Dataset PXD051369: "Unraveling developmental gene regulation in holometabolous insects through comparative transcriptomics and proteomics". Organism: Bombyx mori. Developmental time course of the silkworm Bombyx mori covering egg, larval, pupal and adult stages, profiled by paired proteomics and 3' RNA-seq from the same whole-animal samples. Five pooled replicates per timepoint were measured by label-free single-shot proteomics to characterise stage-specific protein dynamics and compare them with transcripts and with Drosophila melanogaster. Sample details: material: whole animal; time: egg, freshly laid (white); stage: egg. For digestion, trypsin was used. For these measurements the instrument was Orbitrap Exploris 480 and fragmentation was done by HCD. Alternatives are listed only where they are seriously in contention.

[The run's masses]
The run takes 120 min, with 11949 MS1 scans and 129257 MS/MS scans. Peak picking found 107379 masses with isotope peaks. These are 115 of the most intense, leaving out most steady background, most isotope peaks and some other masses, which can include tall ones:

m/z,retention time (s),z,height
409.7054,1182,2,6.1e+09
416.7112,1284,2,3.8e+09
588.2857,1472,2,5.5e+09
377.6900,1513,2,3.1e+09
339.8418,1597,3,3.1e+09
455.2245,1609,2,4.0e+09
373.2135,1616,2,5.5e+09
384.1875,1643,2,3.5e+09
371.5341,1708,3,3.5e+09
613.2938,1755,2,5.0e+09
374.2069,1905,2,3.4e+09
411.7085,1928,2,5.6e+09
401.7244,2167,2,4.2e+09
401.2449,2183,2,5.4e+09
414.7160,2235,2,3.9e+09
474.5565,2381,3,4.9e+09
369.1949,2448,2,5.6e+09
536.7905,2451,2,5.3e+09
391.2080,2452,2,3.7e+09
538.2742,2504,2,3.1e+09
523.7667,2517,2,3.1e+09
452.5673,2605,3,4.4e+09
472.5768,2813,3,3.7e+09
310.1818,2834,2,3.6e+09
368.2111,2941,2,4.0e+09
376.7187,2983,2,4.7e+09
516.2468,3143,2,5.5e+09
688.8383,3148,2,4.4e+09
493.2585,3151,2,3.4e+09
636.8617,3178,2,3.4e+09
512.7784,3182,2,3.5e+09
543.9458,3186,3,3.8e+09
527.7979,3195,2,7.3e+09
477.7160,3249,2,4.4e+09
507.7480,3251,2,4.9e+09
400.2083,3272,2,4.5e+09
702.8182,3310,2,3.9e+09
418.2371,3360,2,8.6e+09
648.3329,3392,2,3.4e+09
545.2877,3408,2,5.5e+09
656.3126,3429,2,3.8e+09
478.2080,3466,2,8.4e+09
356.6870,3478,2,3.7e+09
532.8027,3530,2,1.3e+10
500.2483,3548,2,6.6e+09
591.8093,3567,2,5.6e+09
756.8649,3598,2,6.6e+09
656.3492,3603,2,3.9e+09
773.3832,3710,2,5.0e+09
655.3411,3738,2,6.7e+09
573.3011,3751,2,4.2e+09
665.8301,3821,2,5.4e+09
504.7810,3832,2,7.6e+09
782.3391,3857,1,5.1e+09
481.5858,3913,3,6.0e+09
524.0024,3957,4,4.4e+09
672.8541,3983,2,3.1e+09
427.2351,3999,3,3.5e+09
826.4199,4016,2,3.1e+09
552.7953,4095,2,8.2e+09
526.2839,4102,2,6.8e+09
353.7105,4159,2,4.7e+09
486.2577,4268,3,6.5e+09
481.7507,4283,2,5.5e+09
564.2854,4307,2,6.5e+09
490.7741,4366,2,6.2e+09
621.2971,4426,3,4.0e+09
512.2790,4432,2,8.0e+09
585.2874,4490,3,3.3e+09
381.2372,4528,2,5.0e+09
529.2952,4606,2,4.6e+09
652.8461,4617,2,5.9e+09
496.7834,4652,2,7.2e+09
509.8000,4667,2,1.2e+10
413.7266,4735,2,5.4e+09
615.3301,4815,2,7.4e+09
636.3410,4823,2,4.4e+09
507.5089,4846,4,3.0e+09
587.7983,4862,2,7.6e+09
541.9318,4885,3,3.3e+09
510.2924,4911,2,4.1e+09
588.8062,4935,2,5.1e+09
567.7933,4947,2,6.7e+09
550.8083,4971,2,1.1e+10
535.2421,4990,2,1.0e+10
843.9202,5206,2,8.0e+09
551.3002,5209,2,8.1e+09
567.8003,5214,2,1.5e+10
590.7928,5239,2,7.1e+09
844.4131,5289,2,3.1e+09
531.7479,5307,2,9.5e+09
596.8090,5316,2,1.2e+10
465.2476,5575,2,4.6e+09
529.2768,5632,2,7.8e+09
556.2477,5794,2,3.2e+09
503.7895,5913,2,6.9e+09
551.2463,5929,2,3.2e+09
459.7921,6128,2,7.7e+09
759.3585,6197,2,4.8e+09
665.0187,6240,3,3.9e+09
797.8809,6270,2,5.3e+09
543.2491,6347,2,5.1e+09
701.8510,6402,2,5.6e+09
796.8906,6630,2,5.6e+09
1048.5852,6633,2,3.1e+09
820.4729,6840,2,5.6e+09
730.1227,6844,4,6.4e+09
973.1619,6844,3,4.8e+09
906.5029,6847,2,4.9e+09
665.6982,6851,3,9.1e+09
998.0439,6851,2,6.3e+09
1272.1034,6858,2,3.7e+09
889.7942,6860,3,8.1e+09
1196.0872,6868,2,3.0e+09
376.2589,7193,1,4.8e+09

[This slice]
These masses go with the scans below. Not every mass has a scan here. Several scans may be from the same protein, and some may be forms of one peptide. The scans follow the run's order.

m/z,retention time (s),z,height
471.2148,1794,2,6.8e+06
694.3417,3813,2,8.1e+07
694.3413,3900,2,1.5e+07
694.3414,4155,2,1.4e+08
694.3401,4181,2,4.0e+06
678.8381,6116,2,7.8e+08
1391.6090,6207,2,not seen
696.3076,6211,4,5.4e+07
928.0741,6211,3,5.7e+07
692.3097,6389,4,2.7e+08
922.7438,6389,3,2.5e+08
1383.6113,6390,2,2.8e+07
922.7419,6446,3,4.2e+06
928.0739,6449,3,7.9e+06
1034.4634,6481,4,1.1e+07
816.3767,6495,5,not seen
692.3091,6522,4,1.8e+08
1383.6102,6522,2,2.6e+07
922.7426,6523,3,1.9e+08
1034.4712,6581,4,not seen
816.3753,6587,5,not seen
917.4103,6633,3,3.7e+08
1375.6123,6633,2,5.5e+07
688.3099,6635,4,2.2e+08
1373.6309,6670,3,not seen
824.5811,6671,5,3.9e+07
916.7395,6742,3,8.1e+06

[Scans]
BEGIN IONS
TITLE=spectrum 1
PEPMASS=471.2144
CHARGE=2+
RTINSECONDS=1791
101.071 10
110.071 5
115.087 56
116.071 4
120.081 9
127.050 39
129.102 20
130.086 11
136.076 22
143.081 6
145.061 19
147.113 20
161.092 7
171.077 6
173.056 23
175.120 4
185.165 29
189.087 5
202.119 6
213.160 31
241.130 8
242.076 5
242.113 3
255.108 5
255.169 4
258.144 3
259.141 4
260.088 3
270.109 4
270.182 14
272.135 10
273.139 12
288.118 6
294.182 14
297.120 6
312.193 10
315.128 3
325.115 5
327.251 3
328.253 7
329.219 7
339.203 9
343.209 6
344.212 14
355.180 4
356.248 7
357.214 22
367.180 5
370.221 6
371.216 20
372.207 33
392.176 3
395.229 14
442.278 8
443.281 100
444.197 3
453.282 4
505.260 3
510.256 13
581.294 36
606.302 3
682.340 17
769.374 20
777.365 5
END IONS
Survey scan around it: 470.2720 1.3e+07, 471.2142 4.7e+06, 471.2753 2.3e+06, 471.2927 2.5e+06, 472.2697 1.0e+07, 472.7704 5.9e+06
Peak assignments: {"147.113": "y1", "294.182": "y2", "395.229": "y3", "510.256": "y4", "581.294": "y5", "682.340": "y6", "769.374": "y7", "173.056": "b2", "260.088": "b3", "129.102": "y1-H2O", "130.086": "y1-NH3", "242.076": "b3-H2O", "145.061": "a2", "270.109": "int TAD-H2O", "288.118": "int TAD", "120.081": "imm(F)"}
Best candidate: GDSTADTFK
Confidence: very strong
Other possibilities: n/a
From: Low molecular mass lipoprotein PBMHP-6 (P09334)

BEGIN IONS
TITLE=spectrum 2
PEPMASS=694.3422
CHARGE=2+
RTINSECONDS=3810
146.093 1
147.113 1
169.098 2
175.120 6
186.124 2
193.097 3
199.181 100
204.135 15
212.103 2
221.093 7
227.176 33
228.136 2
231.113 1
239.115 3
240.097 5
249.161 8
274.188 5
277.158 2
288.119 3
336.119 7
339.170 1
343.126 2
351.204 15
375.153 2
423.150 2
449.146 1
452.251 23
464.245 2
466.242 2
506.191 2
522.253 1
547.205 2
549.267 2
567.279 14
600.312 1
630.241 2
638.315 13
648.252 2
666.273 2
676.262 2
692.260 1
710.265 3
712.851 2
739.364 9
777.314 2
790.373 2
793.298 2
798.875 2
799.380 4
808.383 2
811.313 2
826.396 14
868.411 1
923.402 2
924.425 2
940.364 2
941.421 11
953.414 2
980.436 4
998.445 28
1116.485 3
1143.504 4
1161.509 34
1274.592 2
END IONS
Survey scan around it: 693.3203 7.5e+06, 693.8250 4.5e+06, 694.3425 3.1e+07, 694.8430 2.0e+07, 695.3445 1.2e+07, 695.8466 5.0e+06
Peak assignments: no assignments
Best candidate: no peptide assigned

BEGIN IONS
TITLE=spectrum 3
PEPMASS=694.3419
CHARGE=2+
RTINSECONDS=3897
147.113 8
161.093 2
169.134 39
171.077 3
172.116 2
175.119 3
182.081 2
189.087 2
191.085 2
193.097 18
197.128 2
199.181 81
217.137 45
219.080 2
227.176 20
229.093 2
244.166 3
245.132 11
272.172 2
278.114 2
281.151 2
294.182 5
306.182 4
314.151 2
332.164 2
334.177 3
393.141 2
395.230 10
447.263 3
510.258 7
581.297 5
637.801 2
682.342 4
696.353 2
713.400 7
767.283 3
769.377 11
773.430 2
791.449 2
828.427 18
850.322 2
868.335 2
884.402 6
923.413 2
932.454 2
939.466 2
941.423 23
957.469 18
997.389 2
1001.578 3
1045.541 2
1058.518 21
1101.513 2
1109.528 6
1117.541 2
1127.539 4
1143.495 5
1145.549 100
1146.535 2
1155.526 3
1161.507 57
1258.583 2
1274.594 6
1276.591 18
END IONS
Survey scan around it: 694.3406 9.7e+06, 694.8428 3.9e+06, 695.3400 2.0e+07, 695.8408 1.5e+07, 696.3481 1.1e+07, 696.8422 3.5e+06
Peak assignments: no assignments
Best candidate: none found

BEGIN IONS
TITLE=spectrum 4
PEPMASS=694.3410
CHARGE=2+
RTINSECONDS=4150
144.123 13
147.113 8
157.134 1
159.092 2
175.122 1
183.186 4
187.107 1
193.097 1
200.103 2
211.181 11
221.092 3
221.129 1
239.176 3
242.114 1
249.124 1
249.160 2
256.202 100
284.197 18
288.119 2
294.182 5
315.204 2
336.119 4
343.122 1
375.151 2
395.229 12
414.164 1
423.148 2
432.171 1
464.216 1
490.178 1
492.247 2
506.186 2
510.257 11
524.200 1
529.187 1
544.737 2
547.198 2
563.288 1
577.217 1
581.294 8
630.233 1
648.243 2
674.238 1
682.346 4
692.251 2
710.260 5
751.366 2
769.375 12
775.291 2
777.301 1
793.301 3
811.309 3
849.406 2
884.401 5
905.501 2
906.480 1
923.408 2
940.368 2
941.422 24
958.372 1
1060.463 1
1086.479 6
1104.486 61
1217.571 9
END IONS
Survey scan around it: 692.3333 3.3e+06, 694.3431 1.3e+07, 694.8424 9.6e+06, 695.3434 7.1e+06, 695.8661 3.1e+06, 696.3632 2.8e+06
Against scan 1, the neutral mass is about 446.25 Da heavier. Recurring here: scan 1's y1, y2, y3, y4, y5, y6 and y7.
Peak assignments: {"147.113": "y1", "294.182": "y2", "395.229": "y3", "510.257": "y4", "581.294": "y5", "682.346": "y6", "769.375": "y7", "884.401": "y8", "941.422": "y9", "1104.486": "y10", "1217.571": "y11", "284.197": "b2", "492.247": "y4-H2O", "563.288": "y5-H2O", "751.366": "y7-H2O", "923.408": "y9-H2O", "1086.479": "y10-H2O", "256.202": "a2", "193.097": "int YG-CO", "221.092": "int YG", "221.129": "int TF-CO", "249.124": "int TF", "288.119": "int TAD", "336.119": "int YGD", "375.151": "int DSTA", "423.148": "int YGDS"}
Best candidate: (+57.02)-IIYGDSTADTFK
Confidence: moderate
Other possibilities: n/a
From: Low molecular mass lipoprotein PBMHP-6 (P09334), if the peptide is right

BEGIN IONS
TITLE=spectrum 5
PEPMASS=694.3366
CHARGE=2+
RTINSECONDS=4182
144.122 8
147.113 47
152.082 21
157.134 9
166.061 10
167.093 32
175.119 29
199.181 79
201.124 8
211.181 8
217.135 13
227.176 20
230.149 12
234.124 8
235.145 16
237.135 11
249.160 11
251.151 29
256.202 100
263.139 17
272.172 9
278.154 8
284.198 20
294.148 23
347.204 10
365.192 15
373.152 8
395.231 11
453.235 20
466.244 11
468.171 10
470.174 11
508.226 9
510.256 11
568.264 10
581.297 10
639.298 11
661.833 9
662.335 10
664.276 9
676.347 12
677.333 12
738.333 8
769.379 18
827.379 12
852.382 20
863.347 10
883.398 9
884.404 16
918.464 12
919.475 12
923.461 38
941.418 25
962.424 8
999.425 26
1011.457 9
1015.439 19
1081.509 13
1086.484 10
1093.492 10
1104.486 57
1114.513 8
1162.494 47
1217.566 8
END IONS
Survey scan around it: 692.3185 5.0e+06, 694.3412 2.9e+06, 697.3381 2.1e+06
Relative to scan 1, the neutral mass is about 446.24 Da heavier. Recurring here: scan 1's y1, y3, y4, y5 and y7.
Peak assignments: {"147.113": "y1", "395.231": "y3", "510.256": "y4", "581.297": "y5", "769.379": "y7", "884.404": "y8", "941.418": "y9", "1104.486": "y10", "1217.566": "y11", "284.198": "b2", "1086.484": "y10-H2O", "256.202": "a2"}
Best candidate: (+57.02)-IIYGDSTADTFK
Confidence: moderate
Other possibilities: n/a
From: Low molecular mass lipoprotein PBMHP-6 (P09334), if the peptide is right

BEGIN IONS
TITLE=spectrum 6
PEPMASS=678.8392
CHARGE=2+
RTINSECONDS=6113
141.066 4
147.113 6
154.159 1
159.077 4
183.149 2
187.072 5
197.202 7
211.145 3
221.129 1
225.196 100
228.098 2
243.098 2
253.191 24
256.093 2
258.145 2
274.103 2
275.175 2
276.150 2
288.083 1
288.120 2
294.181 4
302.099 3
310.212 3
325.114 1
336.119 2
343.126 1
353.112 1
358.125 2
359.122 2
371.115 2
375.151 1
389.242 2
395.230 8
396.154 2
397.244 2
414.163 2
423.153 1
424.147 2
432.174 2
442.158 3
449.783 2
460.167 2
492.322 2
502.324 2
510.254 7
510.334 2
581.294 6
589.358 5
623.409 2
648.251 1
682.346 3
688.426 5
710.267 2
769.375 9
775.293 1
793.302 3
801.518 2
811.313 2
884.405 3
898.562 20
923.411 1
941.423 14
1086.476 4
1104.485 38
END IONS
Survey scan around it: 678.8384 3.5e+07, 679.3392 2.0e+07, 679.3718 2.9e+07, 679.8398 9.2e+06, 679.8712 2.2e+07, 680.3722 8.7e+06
Against scan 1, this peptide measures about 415.25 Da heavier. The peaks in common include scan 1's y1, y2, y3, y4, y5, y6 and y7.
Peak assignments: {"147.113": "y1", "294.181": "y2", "395.230": "y3", "510.254": "y4", "581.294": "y5", "682.346": "y6", "769.375": "y7", "884.405": "y8", "941.423": "y9", "1104.485": "y10", "253.191": "b2", "923.411": "y9-H2O", "1086.476": "y10-H2O", "225.196": "a2", "159.077": "int AD-CO", "187.072": "int AD", "288.120": "int TAD", "336.119": "int YGD", "375.151": "int DSTA", "423.153": "int YGDS"}
Best candidate: (+26.02)-IIYGDSTADTFK
Confidence: moderate
Other possibilities: n/a
From: Low molecular mass lipoprotein PBMHP-6 (P09334), if the peptide is right

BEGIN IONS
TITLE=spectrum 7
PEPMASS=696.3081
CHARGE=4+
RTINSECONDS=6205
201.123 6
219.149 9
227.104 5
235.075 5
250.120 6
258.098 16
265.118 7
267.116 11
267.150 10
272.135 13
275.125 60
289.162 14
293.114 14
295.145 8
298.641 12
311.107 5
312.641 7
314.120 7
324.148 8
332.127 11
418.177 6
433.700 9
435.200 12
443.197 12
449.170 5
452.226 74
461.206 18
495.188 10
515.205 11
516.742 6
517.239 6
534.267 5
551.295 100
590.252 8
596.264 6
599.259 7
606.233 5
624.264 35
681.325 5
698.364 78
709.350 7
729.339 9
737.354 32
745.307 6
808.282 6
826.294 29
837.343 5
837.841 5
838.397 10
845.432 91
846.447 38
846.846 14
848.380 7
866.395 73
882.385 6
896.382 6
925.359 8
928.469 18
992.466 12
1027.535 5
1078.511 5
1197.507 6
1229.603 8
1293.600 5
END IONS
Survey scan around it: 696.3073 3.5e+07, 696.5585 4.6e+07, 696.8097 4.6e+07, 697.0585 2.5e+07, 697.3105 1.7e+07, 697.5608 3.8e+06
Peak assignments: {"289.162": "y2", "452.226": "y3", "551.295": "y4", "698.364": "y5", "845.432": "y6", "992.466": "y7", "1293.600": "y10", "882.385": "y20 3+", "275.125": "b2", "461.206": "b3", "624.264": "b4", "312.641": "b4 2+", "737.354": "b5", "866.395": "b6", "433.700": "b6 2+", "1197.507": "b9", "599.259": "b9 2+", "745.307": "b11 2+", "272.135": "y2-NH3", "435.200": "y3-NH3", "534.267": "y4-NH3", "928.469": "y7-CH4SO", "1027.535": "y8-CH4SO", "1229.603": "y10-CH4SO", "443.197": "b3-H2O", "848.380": "b6-H2O", "516.742": "b8-H2O 2+", "590.252": "b9-H2O 2+", "837.343": "b13-H2O 2+", "838.397": "a6", "227.104": "int EP", "235.075": "int SM(+15.99)", "265.118": "int YE-CO", "267.150": "int FF-CO", "293.114": "int YE", "295.145": "int FF", "311.107": "int M(+15.99)Y", "324.148": "int HW", "332.127": "int PSM(+15.99)", "449.170": "int SDVM(+15.99)", "495.188": "int PSM(+15.99)Y", "517.239": "b8-H2O 2+ iso1", "837.841": "b13-H2O 2+ iso1"}
Best candidate: HHWYLEPSM(+15.99)YESDVM(+15.99)FFVYNR
Confidence: very strong
Other possibilities: n/a
From: Low molecular mass lipoprotein PBMHP-6 (P09334)

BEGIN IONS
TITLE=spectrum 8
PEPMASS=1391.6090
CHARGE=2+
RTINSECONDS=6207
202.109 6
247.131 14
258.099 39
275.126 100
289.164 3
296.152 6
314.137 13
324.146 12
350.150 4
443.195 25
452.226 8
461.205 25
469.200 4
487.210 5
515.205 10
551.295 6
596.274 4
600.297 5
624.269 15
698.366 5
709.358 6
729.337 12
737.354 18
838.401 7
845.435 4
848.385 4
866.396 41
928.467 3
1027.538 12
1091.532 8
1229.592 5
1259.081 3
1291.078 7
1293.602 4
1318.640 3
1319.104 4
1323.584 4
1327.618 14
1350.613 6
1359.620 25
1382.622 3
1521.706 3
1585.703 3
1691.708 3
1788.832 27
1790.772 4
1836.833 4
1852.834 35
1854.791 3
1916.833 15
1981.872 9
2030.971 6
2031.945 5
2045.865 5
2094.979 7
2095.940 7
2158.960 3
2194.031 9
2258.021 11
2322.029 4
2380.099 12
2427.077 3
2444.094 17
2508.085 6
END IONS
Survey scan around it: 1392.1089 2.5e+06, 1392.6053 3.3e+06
Same neutral mass as scan 7, in a different charge state and at about the same time. The peaks in common include scan 7's b5, b6, y2, y3, y4, y5, y6 and y10.
Peak assignments: {"289.164": "y2", "452.226": "y3", "551.295": "y4", "698.366": "y5", "845.435": "y6", "1091.532": "y8", "1293.602": "y10", "1585.703": "y12", "1916.833": "y15", "2045.865": "y16", "2158.960": "y17", "2322.029": "y18", "2508.085": "y19", "275.126": "b2", "461.205": "b3", "624.269": "b4", "737.354": "b5", "866.396": "b6", "1691.708": "b13", "1790.772": "b14", "928.467": "y7-CH4SO", "1027.538": "y8-CH4SO", "1229.592": "y10-CH4SO", "1521.706": "y12-CH4SO", "1852.834": "y15-CH4SO", "1981.872": "y16-CH4SO", "2258.021": "y18-CH4SO", "2444.094": "y19-CH4SO", "443.195": "b3-H2O", "848.385": "b6-H2O", "247.131": "a2", "596.274": "a4", "709.358": "a5", "838.401": "a6", "1359.620": "parent-CH4SO 2+", "1382.622": "parent-H2O 2+", "296.152": "int HW-CO", "314.137": "int EPS", "324.146": "int HW", "350.150": "int WY", "487.210": "int HWY", "600.297": "int HWYL"}
Best candidate: HHWYLEPSM(+15.99)YESDVM(+15.99)FFVYNR
Confidence: very strong
Other possibilities: n/a
From: Low molecular mass lipoprotein PBMHP-6 (P09334)

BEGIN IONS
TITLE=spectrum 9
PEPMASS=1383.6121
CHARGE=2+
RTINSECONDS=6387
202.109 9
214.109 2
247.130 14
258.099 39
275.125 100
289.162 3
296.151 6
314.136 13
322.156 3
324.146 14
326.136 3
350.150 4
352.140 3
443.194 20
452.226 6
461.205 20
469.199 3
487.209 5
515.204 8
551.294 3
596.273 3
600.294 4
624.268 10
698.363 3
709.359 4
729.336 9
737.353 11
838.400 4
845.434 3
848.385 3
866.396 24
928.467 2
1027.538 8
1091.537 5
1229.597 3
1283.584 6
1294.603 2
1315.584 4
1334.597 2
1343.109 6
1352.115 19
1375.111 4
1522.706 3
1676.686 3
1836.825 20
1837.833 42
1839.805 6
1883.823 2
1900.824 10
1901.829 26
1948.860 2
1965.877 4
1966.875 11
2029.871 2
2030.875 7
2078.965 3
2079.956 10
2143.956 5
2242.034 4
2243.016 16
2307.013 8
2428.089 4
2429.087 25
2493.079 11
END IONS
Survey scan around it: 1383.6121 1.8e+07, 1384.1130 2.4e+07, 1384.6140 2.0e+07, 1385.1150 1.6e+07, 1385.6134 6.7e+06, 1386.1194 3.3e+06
Compared with scan 7, this peptide measures about 15.99 Da lighter. Shared peaks include scan 7's b4, b5, b6, y2, y3, y4, y5 and y6.
Peak assignments: {"289.162": "y2", "452.226": "y3", "551.294": "y4", "698.363": "y5", "845.434": "y6", "1091.537": "y8", "1900.824": "y15", "2029.871": "y16", "275.125": "b2", "461.205": "b3", "624.268": "b4", "737.353": "b5", "866.396": "b6", "928.467": "y7-CH4SO", "1027.538": "y8-CH4SO", "1229.597": "y10-CH4SO", "1836.825": "y15-CH4SO", "1965.877": "y16-CH4SO", "2078.965": "y17-CH4SO", "2428.089": "y19-CH4SO", "443.194": "b3-H2O", "848.385": "b6-H2O", "247.130": "a2", "596.273": "a4", "709.359": "a5", "838.400": "a6", "314.136": "int EPS", "487.209": "int HWY", "600.294": "int HWYL", "1837.833": "y15-CH4SO iso1"}
Best candidate: HHWYLEPSMYESDVM(+15.99)FFVYNR
Confidence: very strong
Other possibilities: n/a
From: Low molecular mass lipoprotein PBMHP-6 (P09334)

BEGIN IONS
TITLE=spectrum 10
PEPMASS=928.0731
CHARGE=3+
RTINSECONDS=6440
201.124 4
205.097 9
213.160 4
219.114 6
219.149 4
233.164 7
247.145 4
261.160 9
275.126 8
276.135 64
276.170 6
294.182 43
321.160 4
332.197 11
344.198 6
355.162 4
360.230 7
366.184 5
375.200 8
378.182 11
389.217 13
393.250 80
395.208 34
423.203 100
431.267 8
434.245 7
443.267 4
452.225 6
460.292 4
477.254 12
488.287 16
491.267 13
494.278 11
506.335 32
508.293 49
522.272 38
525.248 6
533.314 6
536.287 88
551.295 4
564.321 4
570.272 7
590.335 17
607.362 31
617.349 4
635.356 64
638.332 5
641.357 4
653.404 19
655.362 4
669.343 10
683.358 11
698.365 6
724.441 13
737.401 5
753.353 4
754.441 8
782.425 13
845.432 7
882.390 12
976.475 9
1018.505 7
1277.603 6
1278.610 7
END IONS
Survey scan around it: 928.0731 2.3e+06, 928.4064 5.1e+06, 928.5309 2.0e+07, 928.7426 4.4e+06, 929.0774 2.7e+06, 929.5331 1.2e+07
Peak assignments: {"452.225": "y3", "551.295": "y4", "698.365": "y5", "845.432": "y6", "976.475": "y7", "1277.603": "y10", "275.126": "b2", "753.353": "b5", "882.390": "b6", "1278.610": "y10 iso1"}
Best candidate: HHW(+15.99)YLEPSM(+15.99)YESDVMFFVYNR
Confidence: very weak
Other possibilities: n/a
From: Low molecular mass lipoprotein PBMHP-6 (P09334), if the peptide is right

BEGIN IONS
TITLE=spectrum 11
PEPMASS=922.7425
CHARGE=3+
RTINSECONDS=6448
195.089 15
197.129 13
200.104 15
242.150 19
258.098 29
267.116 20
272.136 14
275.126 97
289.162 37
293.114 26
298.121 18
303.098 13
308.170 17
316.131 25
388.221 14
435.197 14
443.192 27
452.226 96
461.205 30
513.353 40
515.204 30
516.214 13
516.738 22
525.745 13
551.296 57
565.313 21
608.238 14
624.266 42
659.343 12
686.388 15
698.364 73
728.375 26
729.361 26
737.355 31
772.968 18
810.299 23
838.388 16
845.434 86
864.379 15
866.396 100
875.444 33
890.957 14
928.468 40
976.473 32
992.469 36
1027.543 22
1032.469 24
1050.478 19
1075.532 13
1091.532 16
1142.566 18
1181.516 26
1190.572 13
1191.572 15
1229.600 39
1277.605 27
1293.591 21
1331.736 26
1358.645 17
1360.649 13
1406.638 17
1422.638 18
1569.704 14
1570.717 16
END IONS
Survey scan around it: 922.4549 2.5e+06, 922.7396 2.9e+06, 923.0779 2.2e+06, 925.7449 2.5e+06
The same neutral mass as scan 9, at another charge. A modification may sit on another residue here, which would move the fragments between the two sites. Recurring here: scan 9's b4, b5, b6, y2, y3, y4, y5 and y6.
Peak assignments: {"289.162": "y2", "452.226": "y3", "551.296": "y4", "698.364": "y5", "845.434": "y6", "976.473": "y7", "1075.532": "y8", "1190.572": "y9", "1277.605": "y10", "1406.638": "y11", "1569.704": "y12", "275.126": "b2", "461.205": "b3", "624.266": "b4", "737.355": "b5", "866.396": "b6", "1050.478": "b8", "525.745": "b8 2+", "272.136": "y2-NH3", "435.197": "y3-NH3", "443.192": "b3-H2O", "1032.469": "b8-H2O", "516.738": "b8-H2O 2+", "293.114": "int YE", "1191.572": "y9 iso1", "1570.717": "y12 iso1"}
Best candidate: HHWYLEPSM(+15.99)YESDVMFFVYNR
Confidence: weak
Other possibilities: HHWYLEPSMYESDVM(+15.99)FFVYNR, weak
These differ only in where the modification sits.
From: Low molecular mass lipoprotein PBMHP-6 (P09334)

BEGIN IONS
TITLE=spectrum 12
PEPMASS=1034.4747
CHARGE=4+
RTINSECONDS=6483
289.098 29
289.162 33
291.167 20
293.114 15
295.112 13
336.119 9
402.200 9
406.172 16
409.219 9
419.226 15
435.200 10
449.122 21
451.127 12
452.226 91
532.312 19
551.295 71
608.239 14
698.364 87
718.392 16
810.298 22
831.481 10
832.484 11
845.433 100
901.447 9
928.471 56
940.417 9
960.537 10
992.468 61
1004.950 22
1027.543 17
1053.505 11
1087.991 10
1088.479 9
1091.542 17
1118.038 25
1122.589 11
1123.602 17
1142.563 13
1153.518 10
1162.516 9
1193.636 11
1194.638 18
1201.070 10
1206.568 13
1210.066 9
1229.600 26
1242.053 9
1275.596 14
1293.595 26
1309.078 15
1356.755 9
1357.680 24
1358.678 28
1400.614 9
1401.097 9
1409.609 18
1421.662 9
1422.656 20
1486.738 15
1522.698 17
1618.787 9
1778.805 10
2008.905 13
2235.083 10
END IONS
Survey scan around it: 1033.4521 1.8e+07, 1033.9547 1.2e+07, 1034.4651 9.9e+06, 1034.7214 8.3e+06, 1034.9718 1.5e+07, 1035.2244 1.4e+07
Peak assignments: {"289.162": "y2", "452.226": "y3", "551.295": "y4", "698.364": "y5", "845.433": "y6", "992.468": "y7", "1091.542": "y8", "1206.568": "y9", "1293.595": "y10", "1422.656": "y11", "1153.518": "y18 2+", "1053.505": "b17 2+", "2235.083": "b18", "1118.038": "b18 2+", "1210.066": "b20 2+", "1275.596": "b21 2+", "1421.662": "b23 2+", "1522.698": "b25 2+", "435.200": "y3-NH3", "928.471": "y7-CH4SO", "1027.543": "y8-CH4SO", "1142.563": "y9-CH4SO", "1229.600": "y10-CH4SO", "1778.805": "y28-NH3 2+", "1201.070": "b20-H2O 2+", "293.114": "int YE", "295.112": "int MY", "336.119": "int YGD", "608.239": "int PSMYE"}
Best candidate: IIYGDSTADTFK(+57.02)HHWYLEPSMYESDVM(+15.99)FFVYNR
Confidence: very weak
Other possibilities: IIYGDSTADTFKH(+57.02)HWYLEPSMYESDVM(+15.99)FFVYNR, very weak; IIYGDSTADTFKHH(+57.02)WYLEPSMYESDVM(+15.99)FFVYNR, very weak
These differ only in where the modification sits.
From: Low molecular mass lipoprotein PBMHP-6 (P09334), if the peptide is right

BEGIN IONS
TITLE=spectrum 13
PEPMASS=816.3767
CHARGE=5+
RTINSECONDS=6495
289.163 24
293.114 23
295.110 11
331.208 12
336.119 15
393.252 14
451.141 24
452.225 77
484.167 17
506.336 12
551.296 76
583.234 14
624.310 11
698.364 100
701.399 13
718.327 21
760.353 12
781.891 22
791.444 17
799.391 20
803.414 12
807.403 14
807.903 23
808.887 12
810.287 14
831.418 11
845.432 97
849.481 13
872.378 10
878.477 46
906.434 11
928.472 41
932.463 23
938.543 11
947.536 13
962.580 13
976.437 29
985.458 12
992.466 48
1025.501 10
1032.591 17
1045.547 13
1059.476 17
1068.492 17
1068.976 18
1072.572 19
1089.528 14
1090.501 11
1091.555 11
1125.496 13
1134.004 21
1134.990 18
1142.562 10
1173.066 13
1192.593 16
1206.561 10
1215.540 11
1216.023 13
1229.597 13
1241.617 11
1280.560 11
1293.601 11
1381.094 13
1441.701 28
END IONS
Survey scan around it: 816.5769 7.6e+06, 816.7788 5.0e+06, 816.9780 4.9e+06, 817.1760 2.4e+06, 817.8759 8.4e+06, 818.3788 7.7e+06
Relative to scan 8, this peptide measures about 1295.64 Da heavier. Recurring here: that scan's y2, y3, y4, y5, y6 and y10.
Peak assignments: {"289.163": "y2", "452.225": "y3", "551.296": "y4", "698.364": "y5", "845.432": "y6", "992.466": "y7", "1206.561": "y9", "1293.601": "y10", "1089.528": "b18 2+", "928.472": "y7-CH4SO", "1142.562": "y9-CH4SO", "1229.597": "y10-CH4SO", "1173.066": "b20-NH3 2+", "336.119": "int YGD"}
Best candidate: IIYGDSTADTFKHHWYLEPSMYESDVM(+15.99)FFVYNR
Confidence: strong
Other possibilities: n/a
From: Low molecular mass lipoprotein PBMHP-6 (P09334)

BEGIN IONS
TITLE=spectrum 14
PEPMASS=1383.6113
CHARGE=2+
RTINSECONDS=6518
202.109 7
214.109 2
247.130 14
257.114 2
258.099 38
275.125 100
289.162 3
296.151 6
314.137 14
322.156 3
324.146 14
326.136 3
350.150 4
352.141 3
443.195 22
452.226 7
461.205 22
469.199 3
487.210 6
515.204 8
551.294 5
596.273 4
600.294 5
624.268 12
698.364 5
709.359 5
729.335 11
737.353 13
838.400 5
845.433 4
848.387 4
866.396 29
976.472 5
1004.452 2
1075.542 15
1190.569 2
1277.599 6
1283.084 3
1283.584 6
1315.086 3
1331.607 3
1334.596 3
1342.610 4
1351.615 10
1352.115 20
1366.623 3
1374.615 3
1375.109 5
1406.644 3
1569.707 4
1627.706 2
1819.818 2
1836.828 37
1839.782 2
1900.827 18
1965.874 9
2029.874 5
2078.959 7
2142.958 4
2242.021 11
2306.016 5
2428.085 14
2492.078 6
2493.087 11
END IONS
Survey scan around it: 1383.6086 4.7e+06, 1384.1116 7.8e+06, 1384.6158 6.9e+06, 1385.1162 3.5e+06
Same precursor as scan 9, but 2 min later. A modification may sit on another residue here, which would move the fragments between the two sites. Recurring here: that scan's b6, y2, y3, y4, y5, y6, y15 and y16.
Peak assignments: {"289.162": "y2", "452.226": "y3", "551.294": "y4", "698.364": "y5", "845.433": "y6", "976.472": "y7", "1075.542": "y8", "1190.569": "y9", "1277.599": "y10", "1406.644": "y11", "1569.707": "y12", "1900.827": "y15", "2029.874": "y16", "2142.958": "y17", "2306.016": "y18", "2492.078": "y19", "1315.086": "y20 2+", "275.125": "b2", "461.205": "b3", "624.268": "b4", "737.353": "b5", "866.396": "b6", "1836.828": "y15-CH4SO", "1965.874": "y16-CH4SO", "2078.959": "y17-CH4SO", "2242.021": "y18-CH4SO", "2428.085": "y19-CH4SO", "1283.084": "y20-CH4SO 2+", "257.114": "b2-H2O", "443.195": "b3-H2O", "848.387": "b6-H2O", "247.130": "a2", "596.273": "a4", "709.359": "a5", "838.400": "a6", "1351.615": "parent-CH4SO 2+", "1374.615": "parent-H2O 2+", "1375.109": "parent-NH3 2+", "296.151": "int HW-CO", "314.137": "int EPS", "322.156": "int WY-CO", "324.146": "int HW", "350.150": "int WY", "487.210": "int HWY", "600.294": "int HWYL", "1283.584": "y20-CH4SO 2+ iso1", "1352.115": "parent-CH4SO 2+ iso1", "2493.087": "y19 iso1"}
Best candidate: HHWYLEPSM(+15.99)YESDVMFFVYNR
Confidence: very strong
Other possibilities: n/a
From: Low molecular mass lipoprotein PBMHP-6 (P09334)

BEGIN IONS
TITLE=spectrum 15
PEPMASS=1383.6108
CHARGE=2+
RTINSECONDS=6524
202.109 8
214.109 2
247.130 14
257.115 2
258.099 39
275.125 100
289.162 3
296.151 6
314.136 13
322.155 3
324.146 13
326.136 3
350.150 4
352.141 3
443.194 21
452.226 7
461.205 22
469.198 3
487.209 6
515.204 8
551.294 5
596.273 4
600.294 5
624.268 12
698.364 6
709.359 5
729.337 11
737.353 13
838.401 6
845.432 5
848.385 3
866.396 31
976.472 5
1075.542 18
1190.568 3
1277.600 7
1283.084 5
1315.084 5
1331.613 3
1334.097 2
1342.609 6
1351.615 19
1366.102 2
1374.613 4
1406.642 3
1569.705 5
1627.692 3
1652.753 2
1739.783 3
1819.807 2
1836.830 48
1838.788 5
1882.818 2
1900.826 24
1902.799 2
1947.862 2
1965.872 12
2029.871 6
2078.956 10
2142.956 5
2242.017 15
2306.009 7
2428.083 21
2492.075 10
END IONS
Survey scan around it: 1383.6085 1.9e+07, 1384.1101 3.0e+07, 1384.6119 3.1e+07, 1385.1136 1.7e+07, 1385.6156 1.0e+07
The same precursor as scan 14 and at about the same time. Recurring here: that scan's y10, y11, y12, y15, y16, y17, y18 and y20 2+.
Peak assignments: {"289.162": "y2", "452.226": "y3", "551.294": "y4", "698.364": "y5", "845.432": "y6", "976.472": "y7", "1075.542": "y8", "1190.568": "y9", "1277.600": "y10", "1406.642": "y11", "1569.705": "y12", "1900.826": "y15", "2029.871": "y16", "2142.956": "y17", "2306.009": "y18", "1315.084": "y20 2+", "275.125": "b2", "461.205": "b3", "624.268": "b4", "737.353": "b5", "866.396": "b6", "1652.753": "y13-CH4SO", "1739.783": "y14-CH4SO", "1836.830": "y15-CH4SO", "1882.818": "y15-H2O", "1965.872": "y16-CH4SO", "2078.956": "y17-CH4SO", "2242.017": "y18-CH4SO", "2428.083": "y19-CH4SO", "1283.084": "y20-CH4SO 2+", "257.115": "b2-H2O", "443.194": "b3-H2O", "848.385": "b6-H2O", "1627.692": "b13-CH4SO", "247.130": "a2", "596.273": "a4", "709.359": "a5", "838.401": "a6", "1351.615": "parent-CH4SO 2+", "1374.613": "parent-H2O 2+", "296.151": "int HW-CO", "314.136": "int EPS", "322.155": "int WY-CO", "324.146": "int HW", "350.150": "int WY", "487.209": "int HWY", "600.294": "int HWYL"}
Best candidate: HHWYLEPSM(+15.99)YESDVMFFVYNR
Confidence: very strong
Other possibilities: n/a
From: Low molecular mass lipoprotein PBMHP-6 (P09334)

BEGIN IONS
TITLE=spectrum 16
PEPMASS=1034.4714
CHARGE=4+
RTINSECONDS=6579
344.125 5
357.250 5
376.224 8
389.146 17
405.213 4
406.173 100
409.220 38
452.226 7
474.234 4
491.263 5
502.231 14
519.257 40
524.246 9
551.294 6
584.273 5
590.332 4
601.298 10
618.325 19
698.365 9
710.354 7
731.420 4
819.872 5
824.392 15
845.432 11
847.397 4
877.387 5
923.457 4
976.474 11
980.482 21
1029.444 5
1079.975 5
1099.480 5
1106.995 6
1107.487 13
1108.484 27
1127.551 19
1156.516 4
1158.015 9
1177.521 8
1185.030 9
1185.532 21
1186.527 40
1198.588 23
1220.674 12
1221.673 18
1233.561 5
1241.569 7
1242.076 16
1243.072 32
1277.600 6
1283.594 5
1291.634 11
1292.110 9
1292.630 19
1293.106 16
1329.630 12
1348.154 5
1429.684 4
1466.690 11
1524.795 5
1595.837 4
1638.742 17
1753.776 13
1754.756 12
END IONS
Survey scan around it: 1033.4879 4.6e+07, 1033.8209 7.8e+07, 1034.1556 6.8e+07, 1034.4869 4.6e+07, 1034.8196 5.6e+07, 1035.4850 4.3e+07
Peak assignments: no assignments
Best candidate: no peptide assigned

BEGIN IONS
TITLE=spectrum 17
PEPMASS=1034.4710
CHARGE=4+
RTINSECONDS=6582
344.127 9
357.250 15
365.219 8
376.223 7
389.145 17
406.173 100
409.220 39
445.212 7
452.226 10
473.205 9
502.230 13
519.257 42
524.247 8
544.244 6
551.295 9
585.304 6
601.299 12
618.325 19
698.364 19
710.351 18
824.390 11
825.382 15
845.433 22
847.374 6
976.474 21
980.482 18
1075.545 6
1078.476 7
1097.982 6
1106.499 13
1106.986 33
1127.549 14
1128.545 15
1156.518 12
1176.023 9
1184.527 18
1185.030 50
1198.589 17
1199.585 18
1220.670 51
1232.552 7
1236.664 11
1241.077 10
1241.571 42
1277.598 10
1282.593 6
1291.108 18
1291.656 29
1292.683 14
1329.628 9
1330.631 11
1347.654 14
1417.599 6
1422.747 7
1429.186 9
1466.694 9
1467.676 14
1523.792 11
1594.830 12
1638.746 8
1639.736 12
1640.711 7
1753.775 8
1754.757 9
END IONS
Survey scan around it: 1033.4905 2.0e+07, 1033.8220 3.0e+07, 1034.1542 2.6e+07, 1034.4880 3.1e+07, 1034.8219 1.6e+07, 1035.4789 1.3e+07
Peak assignments: {"452.226": "y3", "551.295": "y4", "698.364": "y5", "845.433": "y6", "976.474": "y7", "1075.545": "y8", "1277.598": "y10", "1241.571": "b11", "601.299": "b5-H2O"}
Best candidate: (+57.02)-IIYGDSTADTFKHHWYLEPSM(+15.99)YESDVMFFVYNR
Confidence: very weak
Other possibilities: IIYGDSTADTFK(+57.02)HHWYLEPSM(+15.99)YESDVMFFVYNR, very weak; IIYGDSTADTFKH(+57.02)HWYLEPSM(+15.99)YESDVMFFVYNR, very weak; IIYGDSTADTFKHH(+57.02)WYLEPSM(+15.99)YESDVMFFVYNR, very weak
These differ only in where the modification sits.
From: Low molecular mass lipoprotein PBMHP-6 (P09334), if the peptide is right

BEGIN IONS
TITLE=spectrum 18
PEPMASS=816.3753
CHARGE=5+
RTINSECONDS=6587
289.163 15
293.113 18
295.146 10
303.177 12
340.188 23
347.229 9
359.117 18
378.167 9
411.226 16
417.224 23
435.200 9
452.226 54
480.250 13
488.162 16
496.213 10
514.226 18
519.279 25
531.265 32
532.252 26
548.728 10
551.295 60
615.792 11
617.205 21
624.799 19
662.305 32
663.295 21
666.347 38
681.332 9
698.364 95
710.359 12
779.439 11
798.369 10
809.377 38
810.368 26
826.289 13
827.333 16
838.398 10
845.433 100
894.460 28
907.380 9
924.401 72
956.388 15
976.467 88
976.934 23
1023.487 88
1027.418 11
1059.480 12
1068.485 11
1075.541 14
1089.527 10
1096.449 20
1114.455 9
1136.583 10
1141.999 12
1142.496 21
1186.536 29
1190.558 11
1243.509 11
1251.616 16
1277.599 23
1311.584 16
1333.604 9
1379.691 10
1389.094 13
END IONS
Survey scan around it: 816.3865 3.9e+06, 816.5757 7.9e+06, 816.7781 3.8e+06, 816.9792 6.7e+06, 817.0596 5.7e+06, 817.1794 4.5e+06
The same precursor as scan 13, but 2 min later. A modification may sit on another residue here, which would move the fragments between the two sites. Recurring here: that scan's b18 2+, y2, y3, y4, y5 and y6.
Peak assignments: {"289.163": "y2", "452.226": "y3", "551.295": "y4", "698.364": "y5", "845.433": "y6", "976.467": "y7", "1075.541": "y8", "1277.599": "y10", "1089.527": "b18 2+", "435.200": "y3-NH3", "681.332": "y5-NH3", "340.188": "int LEP"}
Best candidate: IIYGDSTADTFKHHWYLEPSM(+15.99)YESDVMFFVYNR
Confidence: strong
Other possibilities: n/a
From: Low molecular mass lipoprotein PBMHP-6 (P09334)
Looks chimeric with: NDEEEPLEASFYVDFMNNQR (3+, m/z 816.35): y2 303.177, y3 417.224, b4 488.162, y4 531.265, b5 617.205, y5 662.305, y6 809.377, y7 924.401, b8 956.388, b9 1027.418, b10 1114.455, y9 1186.536, y10 1333.604

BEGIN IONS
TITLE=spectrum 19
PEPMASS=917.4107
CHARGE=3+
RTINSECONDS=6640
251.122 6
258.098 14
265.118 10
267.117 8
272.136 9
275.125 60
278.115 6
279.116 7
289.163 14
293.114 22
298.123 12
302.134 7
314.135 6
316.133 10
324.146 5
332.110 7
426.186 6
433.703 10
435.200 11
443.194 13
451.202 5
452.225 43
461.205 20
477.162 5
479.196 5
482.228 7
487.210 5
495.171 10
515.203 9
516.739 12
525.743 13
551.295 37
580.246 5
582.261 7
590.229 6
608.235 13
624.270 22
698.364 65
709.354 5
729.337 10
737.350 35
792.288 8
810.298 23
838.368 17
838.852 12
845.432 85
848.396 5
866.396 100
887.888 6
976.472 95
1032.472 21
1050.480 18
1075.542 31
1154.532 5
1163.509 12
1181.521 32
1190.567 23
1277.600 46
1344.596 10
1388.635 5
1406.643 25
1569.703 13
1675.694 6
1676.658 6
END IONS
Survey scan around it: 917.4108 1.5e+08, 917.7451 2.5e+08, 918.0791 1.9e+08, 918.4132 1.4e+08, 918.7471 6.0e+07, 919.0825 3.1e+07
Compared with scan 15, the neutral mass is about 16.00 Da lighter. Recurring here: that scan's y5, y6, y7, y8, y9, y10, y11 and y12.
Peak assignments: {"289.163": "y2", "452.225": "y3", "551.295": "y4", "698.364": "y5", "845.432": "y6", "976.472": "y7", "1075.542": "y8", "1190.567": "y9", "1277.600": "y10", "1406.643": "y11", "1569.703": "y12", "275.125": "b2", "461.205": "b3", "624.270": "b4", "737.350": "b5", "866.396": "b6", "433.703": "b6 2+", "482.228": "b7 2+", "1050.480": "b8", "525.743": "b8 2+", "1181.521": "b9", "1344.596": "b10", "1675.694": "b13", "887.888": "b14 2+", "272.136": "y2-NH3", "435.200": "y3-NH3", "1388.635": "y11-H2O", "443.194": "b3-H2O", "1032.472": "b8-H2O", "516.739": "b8-H2O 2+", "1163.509": "b9-H2O", "582.261": "b9-H2O 2+", "709.354": "a5", "251.122": "int MF-CO", "265.118": "int YE-CO", "278.115": "int YN", "279.116": "int MF", "293.114": "int YE", "298.123": "int PSM-H2O", "302.134": "int SDV", "314.135": "int EPS", "316.133": "int PSM", "324.146": "int HW", "332.110": "int ESD", "426.186": "int MFF", "479.196": "int PSMY", "487.210": "int HWY", "495.171": "int YESD", "608.235": "int PSMYE"}
Best candidate: HHWYLEPSMYESDVMFFVYNR
Confidence: very strong
Other possibilities: n/a
From: Low molecular mass lipoprotein PBMHP-6 (P09334)

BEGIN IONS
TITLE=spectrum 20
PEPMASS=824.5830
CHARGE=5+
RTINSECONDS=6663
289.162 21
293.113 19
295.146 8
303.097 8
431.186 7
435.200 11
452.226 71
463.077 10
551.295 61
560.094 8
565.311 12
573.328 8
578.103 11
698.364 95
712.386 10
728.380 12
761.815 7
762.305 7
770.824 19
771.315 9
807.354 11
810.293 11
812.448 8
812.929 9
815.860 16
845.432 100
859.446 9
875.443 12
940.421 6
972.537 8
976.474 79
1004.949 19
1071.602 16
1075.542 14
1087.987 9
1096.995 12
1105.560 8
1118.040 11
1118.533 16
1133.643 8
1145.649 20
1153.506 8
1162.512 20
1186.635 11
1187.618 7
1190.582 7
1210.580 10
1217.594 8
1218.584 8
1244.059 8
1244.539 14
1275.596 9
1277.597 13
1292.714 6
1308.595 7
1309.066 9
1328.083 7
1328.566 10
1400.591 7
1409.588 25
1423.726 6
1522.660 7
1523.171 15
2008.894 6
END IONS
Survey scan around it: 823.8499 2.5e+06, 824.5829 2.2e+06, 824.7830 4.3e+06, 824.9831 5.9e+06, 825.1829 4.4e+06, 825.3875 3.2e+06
Peak assignments: {"289.162": "y2", "452.226": "y3", "551.295": "y4", "698.364": "y5", "845.432": "y6", "976.474": "y7", "1075.542": "y8", "1277.597": "y10", "1118.040": "b18 2+", "1275.596": "b21 2+", "435.200": "y3-NH3", "293.113": "int YE", "295.146": "int FF", "1118.533": "b18 2+ iso1"}
Best candidate: IIYGDSTADTFK(+57.02)HHWYLEPSMYESDVMFFVYNR
Confidence: very weak
Other possibilities: IIYGDSTADTFKH(+57.02)HWYLEPSMYESDVMFFVYNR, very weak; IIYGDSTADTFKHH(+57.02)WYLEPSMYESDVMFFVYNR, very weak; (+57.02)-IIYGDSTADTFKHHWYLEPSMYESDVMFFVYNR, very weak
These differ only in where the modification sits.
From: Low molecular mass lipoprotein PBMHP-6 (P09334), if the peptide is right

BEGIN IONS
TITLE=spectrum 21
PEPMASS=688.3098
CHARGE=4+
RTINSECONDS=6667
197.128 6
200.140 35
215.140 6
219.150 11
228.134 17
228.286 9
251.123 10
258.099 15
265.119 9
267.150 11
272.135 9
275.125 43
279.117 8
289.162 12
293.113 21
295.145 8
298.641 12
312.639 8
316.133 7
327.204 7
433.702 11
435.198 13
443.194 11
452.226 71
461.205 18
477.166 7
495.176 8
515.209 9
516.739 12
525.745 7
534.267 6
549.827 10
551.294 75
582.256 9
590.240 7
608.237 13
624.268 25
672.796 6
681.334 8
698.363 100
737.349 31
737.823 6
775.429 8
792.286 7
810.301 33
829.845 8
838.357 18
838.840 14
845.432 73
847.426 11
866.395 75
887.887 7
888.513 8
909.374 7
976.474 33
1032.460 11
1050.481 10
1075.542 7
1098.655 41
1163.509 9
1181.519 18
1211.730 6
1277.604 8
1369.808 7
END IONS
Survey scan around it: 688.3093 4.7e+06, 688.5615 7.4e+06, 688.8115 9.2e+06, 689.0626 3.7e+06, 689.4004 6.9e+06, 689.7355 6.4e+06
Same neutral mass as scan 19, in a different charge state and at about the same time. The peaks in common include scan 19's y2, y3, y4, y5, y6, y7, y8 and y10.
Peak assignments: {"289.162": "y2", "452.226": "y3", "551.294": "y4", "698.363": "y5", "845.432": "y6", "976.474": "y7", "1075.542": "y8", "1277.604": "y10", "275.125": "b2", "461.205": "b3", "624.268": "b4", "312.639": "b4 2+", "737.349": "b5", "866.395": "b6", "433.702": "b6 2+", "1050.481": "b8", "525.745": "b8 2+", "1181.519": "b9", "672.796": "b10 2+", "887.887": "b14 2+", "272.135": "y2-NH3", "435.198": "y3-NH3", "534.267": "y4-NH3", "681.334": "y5-NH3", "443.194": "b3-H2O", "516.739": "b8-H2O 2+", "1163.509": "b9-H2O", "582.256": "b9-H2O 2+", "251.123": "int MF-CO", "265.119": "int YE-CO", "267.150": "int FF-CO", "279.117": "int MF", "293.113": "int YE", "295.145": "int FF", "316.133": "int PSM", "495.176": "int YESD", "608.237": "int PSMYE"}
Best candidate: HHWYLEPSMYESDVMFFVYNR
Confidence: very strong
Other possibilities: n/a
From: Low molecular mass lipoprotein PBMHP-6 (P09334)

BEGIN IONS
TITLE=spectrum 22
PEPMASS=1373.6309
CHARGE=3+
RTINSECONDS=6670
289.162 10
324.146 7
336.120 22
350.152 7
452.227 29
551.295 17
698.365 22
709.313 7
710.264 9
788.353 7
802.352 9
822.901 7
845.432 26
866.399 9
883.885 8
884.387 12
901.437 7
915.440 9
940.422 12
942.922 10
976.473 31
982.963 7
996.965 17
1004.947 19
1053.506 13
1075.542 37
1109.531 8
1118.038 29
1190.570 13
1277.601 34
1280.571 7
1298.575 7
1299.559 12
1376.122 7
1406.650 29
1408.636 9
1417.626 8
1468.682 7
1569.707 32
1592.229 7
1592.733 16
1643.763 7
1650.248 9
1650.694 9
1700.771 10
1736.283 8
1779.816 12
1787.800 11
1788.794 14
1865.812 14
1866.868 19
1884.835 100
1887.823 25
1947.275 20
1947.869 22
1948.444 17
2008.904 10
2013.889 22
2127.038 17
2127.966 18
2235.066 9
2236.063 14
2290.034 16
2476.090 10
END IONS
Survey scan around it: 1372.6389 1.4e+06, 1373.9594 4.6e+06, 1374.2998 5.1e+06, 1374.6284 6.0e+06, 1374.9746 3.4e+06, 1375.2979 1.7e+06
Peak assignments: {"289.162": "y2", "452.227": "y3", "551.295": "y4", "698.365": "y5", "845.432": "y6", "976.473": "y7", "1075.542": "y8", "1190.570": "y9", "1277.601": "y10", "1406.650": "y11", "1569.707": "y12", "1700.771": "y13", "1787.800": "y14", "1884.835": "y15", "942.922": "y15 2+", "2013.889": "y16", "2290.034": "y18", "2476.090": "y19", "1592.229": "y24 2+", "1643.763": "b14", "915.440": "b15 2+", "996.965": "b16 2+", "1053.506": "b17 2+", "2235.066": "b18", "1118.038": "b18 2+", "1298.575": "y20-NH3 2+", "1109.531": "b18-NH3 2+", "324.146": "int HW", "336.120": "int YGD", "350.152": "int WY", "1592.733": "y24 2+ iso1", "1788.794": "y14 iso1", "2236.063": "b18 iso1"}
Best candidate: IIYGDSTADTFK(+57.02)HHWYLEPSMYESDVMFFVYNR
Confidence: very weak
Other possibilities: IIYGDSTADTFKHH(+57.02)WYLEPSMYESDVMFFVYNR, very weak; IIYGDSTADTFKH(+57.02)HWYLEPSMYESDVMFFVYNR, very weak
These differ only in where the modification sits.
From: Low molecular mass lipoprotein PBMHP-6 (P09334), if the peptide is right

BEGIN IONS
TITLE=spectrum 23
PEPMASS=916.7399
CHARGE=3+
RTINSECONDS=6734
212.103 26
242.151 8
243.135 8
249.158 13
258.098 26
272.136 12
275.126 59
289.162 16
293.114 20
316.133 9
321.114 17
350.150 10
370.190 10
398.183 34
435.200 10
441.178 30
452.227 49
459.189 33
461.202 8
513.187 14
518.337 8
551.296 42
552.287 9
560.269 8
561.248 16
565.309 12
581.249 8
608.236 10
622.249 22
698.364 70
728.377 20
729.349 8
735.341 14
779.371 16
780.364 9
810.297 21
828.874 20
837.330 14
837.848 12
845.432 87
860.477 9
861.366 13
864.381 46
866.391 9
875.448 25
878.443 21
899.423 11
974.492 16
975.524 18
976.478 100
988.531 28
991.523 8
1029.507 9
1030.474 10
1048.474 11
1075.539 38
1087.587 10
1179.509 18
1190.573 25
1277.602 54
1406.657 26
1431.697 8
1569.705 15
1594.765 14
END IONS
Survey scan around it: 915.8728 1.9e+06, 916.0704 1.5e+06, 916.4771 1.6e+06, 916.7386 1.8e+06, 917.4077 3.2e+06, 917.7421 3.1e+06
Peak assignments: {"289.162": "y2", "452.227": "y3", "551.296": "y4", "698.364": "y5", "845.432": "y6", "976.478": "y7", "1075.539": "y8", "1190.573": "y9", "1277.602": "y10", "1406.657": "y11", "1569.705": "y12", "275.126": "b2", "1048.474": "b8", "1179.509": "b9", "272.136": "y2-NH3", "435.200": "y3-NH3", "459.189": "b3-H2O", "622.249": "b4-H2O", "735.341": "b5-H2O", "864.381": "b6-H2O", "581.249": "b9-H2O 2+", "243.135": "int LE", "293.114": "int YE"}
Best candidate: HHW(+15.99)YLEPS(-18.01)MYESDVMFFVYNR
Confidence: weak
Other possibilities: HHWYLEPS(-18.01)M(+15.99)YESDVMFFVYNR, very weak; HHWYLEP(+15.99)S(-18.01)MYESDVMFFVYNR, very weak
These differ only in where the modification sits.
From: Low molecular mass lipoprotein PBMHP-6 (P09334)

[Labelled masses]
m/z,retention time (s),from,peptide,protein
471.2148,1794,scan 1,GDSTADTFK,Low molecular mass lipoprotein PBMHP-6 (P09334)
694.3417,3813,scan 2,unassigned,-
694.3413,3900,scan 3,unassigned,-
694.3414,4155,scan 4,(+57.02)-IIYGDSTADTFK (uncertain),"Low molecular mass lipoprotein PBMHP-6 (P09334), if the peptide is right"
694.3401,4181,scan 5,(+57.02)-IIYGDSTADTFK (uncertain),"Low molecular mass lipoprotein PBMHP-6 (P09334), if the peptide is right"
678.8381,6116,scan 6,(+26.02)-IIYGDSTADTFK (uncertain),"Low molecular mass lipoprotein PBMHP-6 (P09334), if the peptide is right"
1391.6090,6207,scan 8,HHWYLEPSM(+15.99)YESDVM(+15.99)FFVYNR,Low molecular mass lipoprotein PBMHP-6 (P09334)
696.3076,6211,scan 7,HHWYLEPSM(+15.99)YESDVM(+15.99)FFVYNR,Low molecular mass lipoprotein PBMHP-6 (P09334)
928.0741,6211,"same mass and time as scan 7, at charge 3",HHWYLEPSM(+15.99)YESDVM(+15.99)FFVYNR,Low molecular mass lipoprotein PBMHP-6 (P09334)
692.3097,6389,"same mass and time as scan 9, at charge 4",HHWYLEPSMYESDVM(+15.99)FFVYNR,Low molecular mass lipoprotein PBMHP-6 (P09334)
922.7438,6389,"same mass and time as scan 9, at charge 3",HHWYLEPSMYESDVM(+15.99)FFVYNR,Low molecular mass lipoprotein PBMHP-6 (P09334)
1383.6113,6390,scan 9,HHWYLEPSMYESDVM(+15.99)FFVYNR,Low molecular mass lipoprotein PBMHP-6 (P09334)
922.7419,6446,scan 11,HHWYLEPSM(+15.99)YESDVMFFVYNR (site uncertain),Low molecular mass lipoprotein PBMHP-6 (P09334)
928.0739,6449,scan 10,HHW(+15.99)YLEPSM(+15.99)YESDVMFFVYNR (only a guess),"Low molecular mass lipoprotein PBMHP-6 (P09334), if the peptide is right"
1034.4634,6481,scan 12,IIYGDSTADTFK(+57.02)HHWYLEPSMYESDVM(+15.99)FFVYNR (only a guess),"Low molecular mass lipoprotein PBMHP-6 (P09334), if the peptide is right"
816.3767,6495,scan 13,IIYGDSTADTFKHHWYLEPSMYESDVM(+15.99)FFVYNR,Low molecular mass lipoprotein PBMHP-6 (P09334)
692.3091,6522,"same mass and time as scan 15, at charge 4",HHWYLEPSM(+15.99)YESDVMFFVYNR,Low molecular mass lipoprotein PBMHP-6 (P09334)
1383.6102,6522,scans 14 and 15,HHWYLEPSM(+15.99)YESDVMFFVYNR,Low molecular mass lipoprotein PBMHP-6 (P09334)
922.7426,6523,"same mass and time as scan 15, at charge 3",HHWYLEPSM(+15.99)YESDVMFFVYNR,Low molecular mass lipoprotein PBMHP-6 (P09334)
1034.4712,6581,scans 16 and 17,(+57.02)-IIYGDSTADTFKHHWYLEPSM(+15.99)YESDVMFFVYNR (only a guess),"Low molecular mass lipoprotein PBMHP-6 (P09334), if the peptide is right"
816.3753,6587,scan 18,IIYGDSTADTFKHHWYLEPSM(+15.99)YESDVMFFVYNR,Low molecular mass lipoprotein PBMHP-6 (P09334)
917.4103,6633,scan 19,HHWYLEPSMYESDVMFFVYNR,Low molecular mass lipoprotein PBMHP-6 (P09334)
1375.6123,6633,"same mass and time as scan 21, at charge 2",HHWYLEPSMYESDVMFFVYNR,Low molecular mass lipoprotein PBMHP-6 (P09334)
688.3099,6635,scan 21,HHWYLEPSMYESDVMFFVYNR,Low molecular mass lipoprotein PBMHP-6 (P09334)
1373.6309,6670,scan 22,IIYGDSTADTFK(+57.02)HHWYLEPSMYESDVMFFVYNR (only a guess),"Low molecular mass lipoprotein PBMHP-6 (P09334), if the peptide is right"
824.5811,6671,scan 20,IIYGDSTADTFK(+57.02)HHWYLEPSMYESDVMFFVYNR (only a guess),"Low molecular mass lipoprotein PBMHP-6 (P09334), if the peptide is right"
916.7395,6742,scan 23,HHW(+15.99)YLEPS(-18.01)MYESDVMFFVYNR (site uncertain),Low molecular mass lipoprotein PBMHP-6 (P09334)

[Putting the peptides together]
- Scans 1, 7, 8, 9, 11, 13, 14, 15, 18, 19, 21 and 23: 3 peptides of Low molecular mass lipoprotein PBMHP-6 (P09334). These scans cover residues 183-215 of its 256 residues. Scans 4, 5, 6, 10, 12, 17, 20 and 22 may belong here too.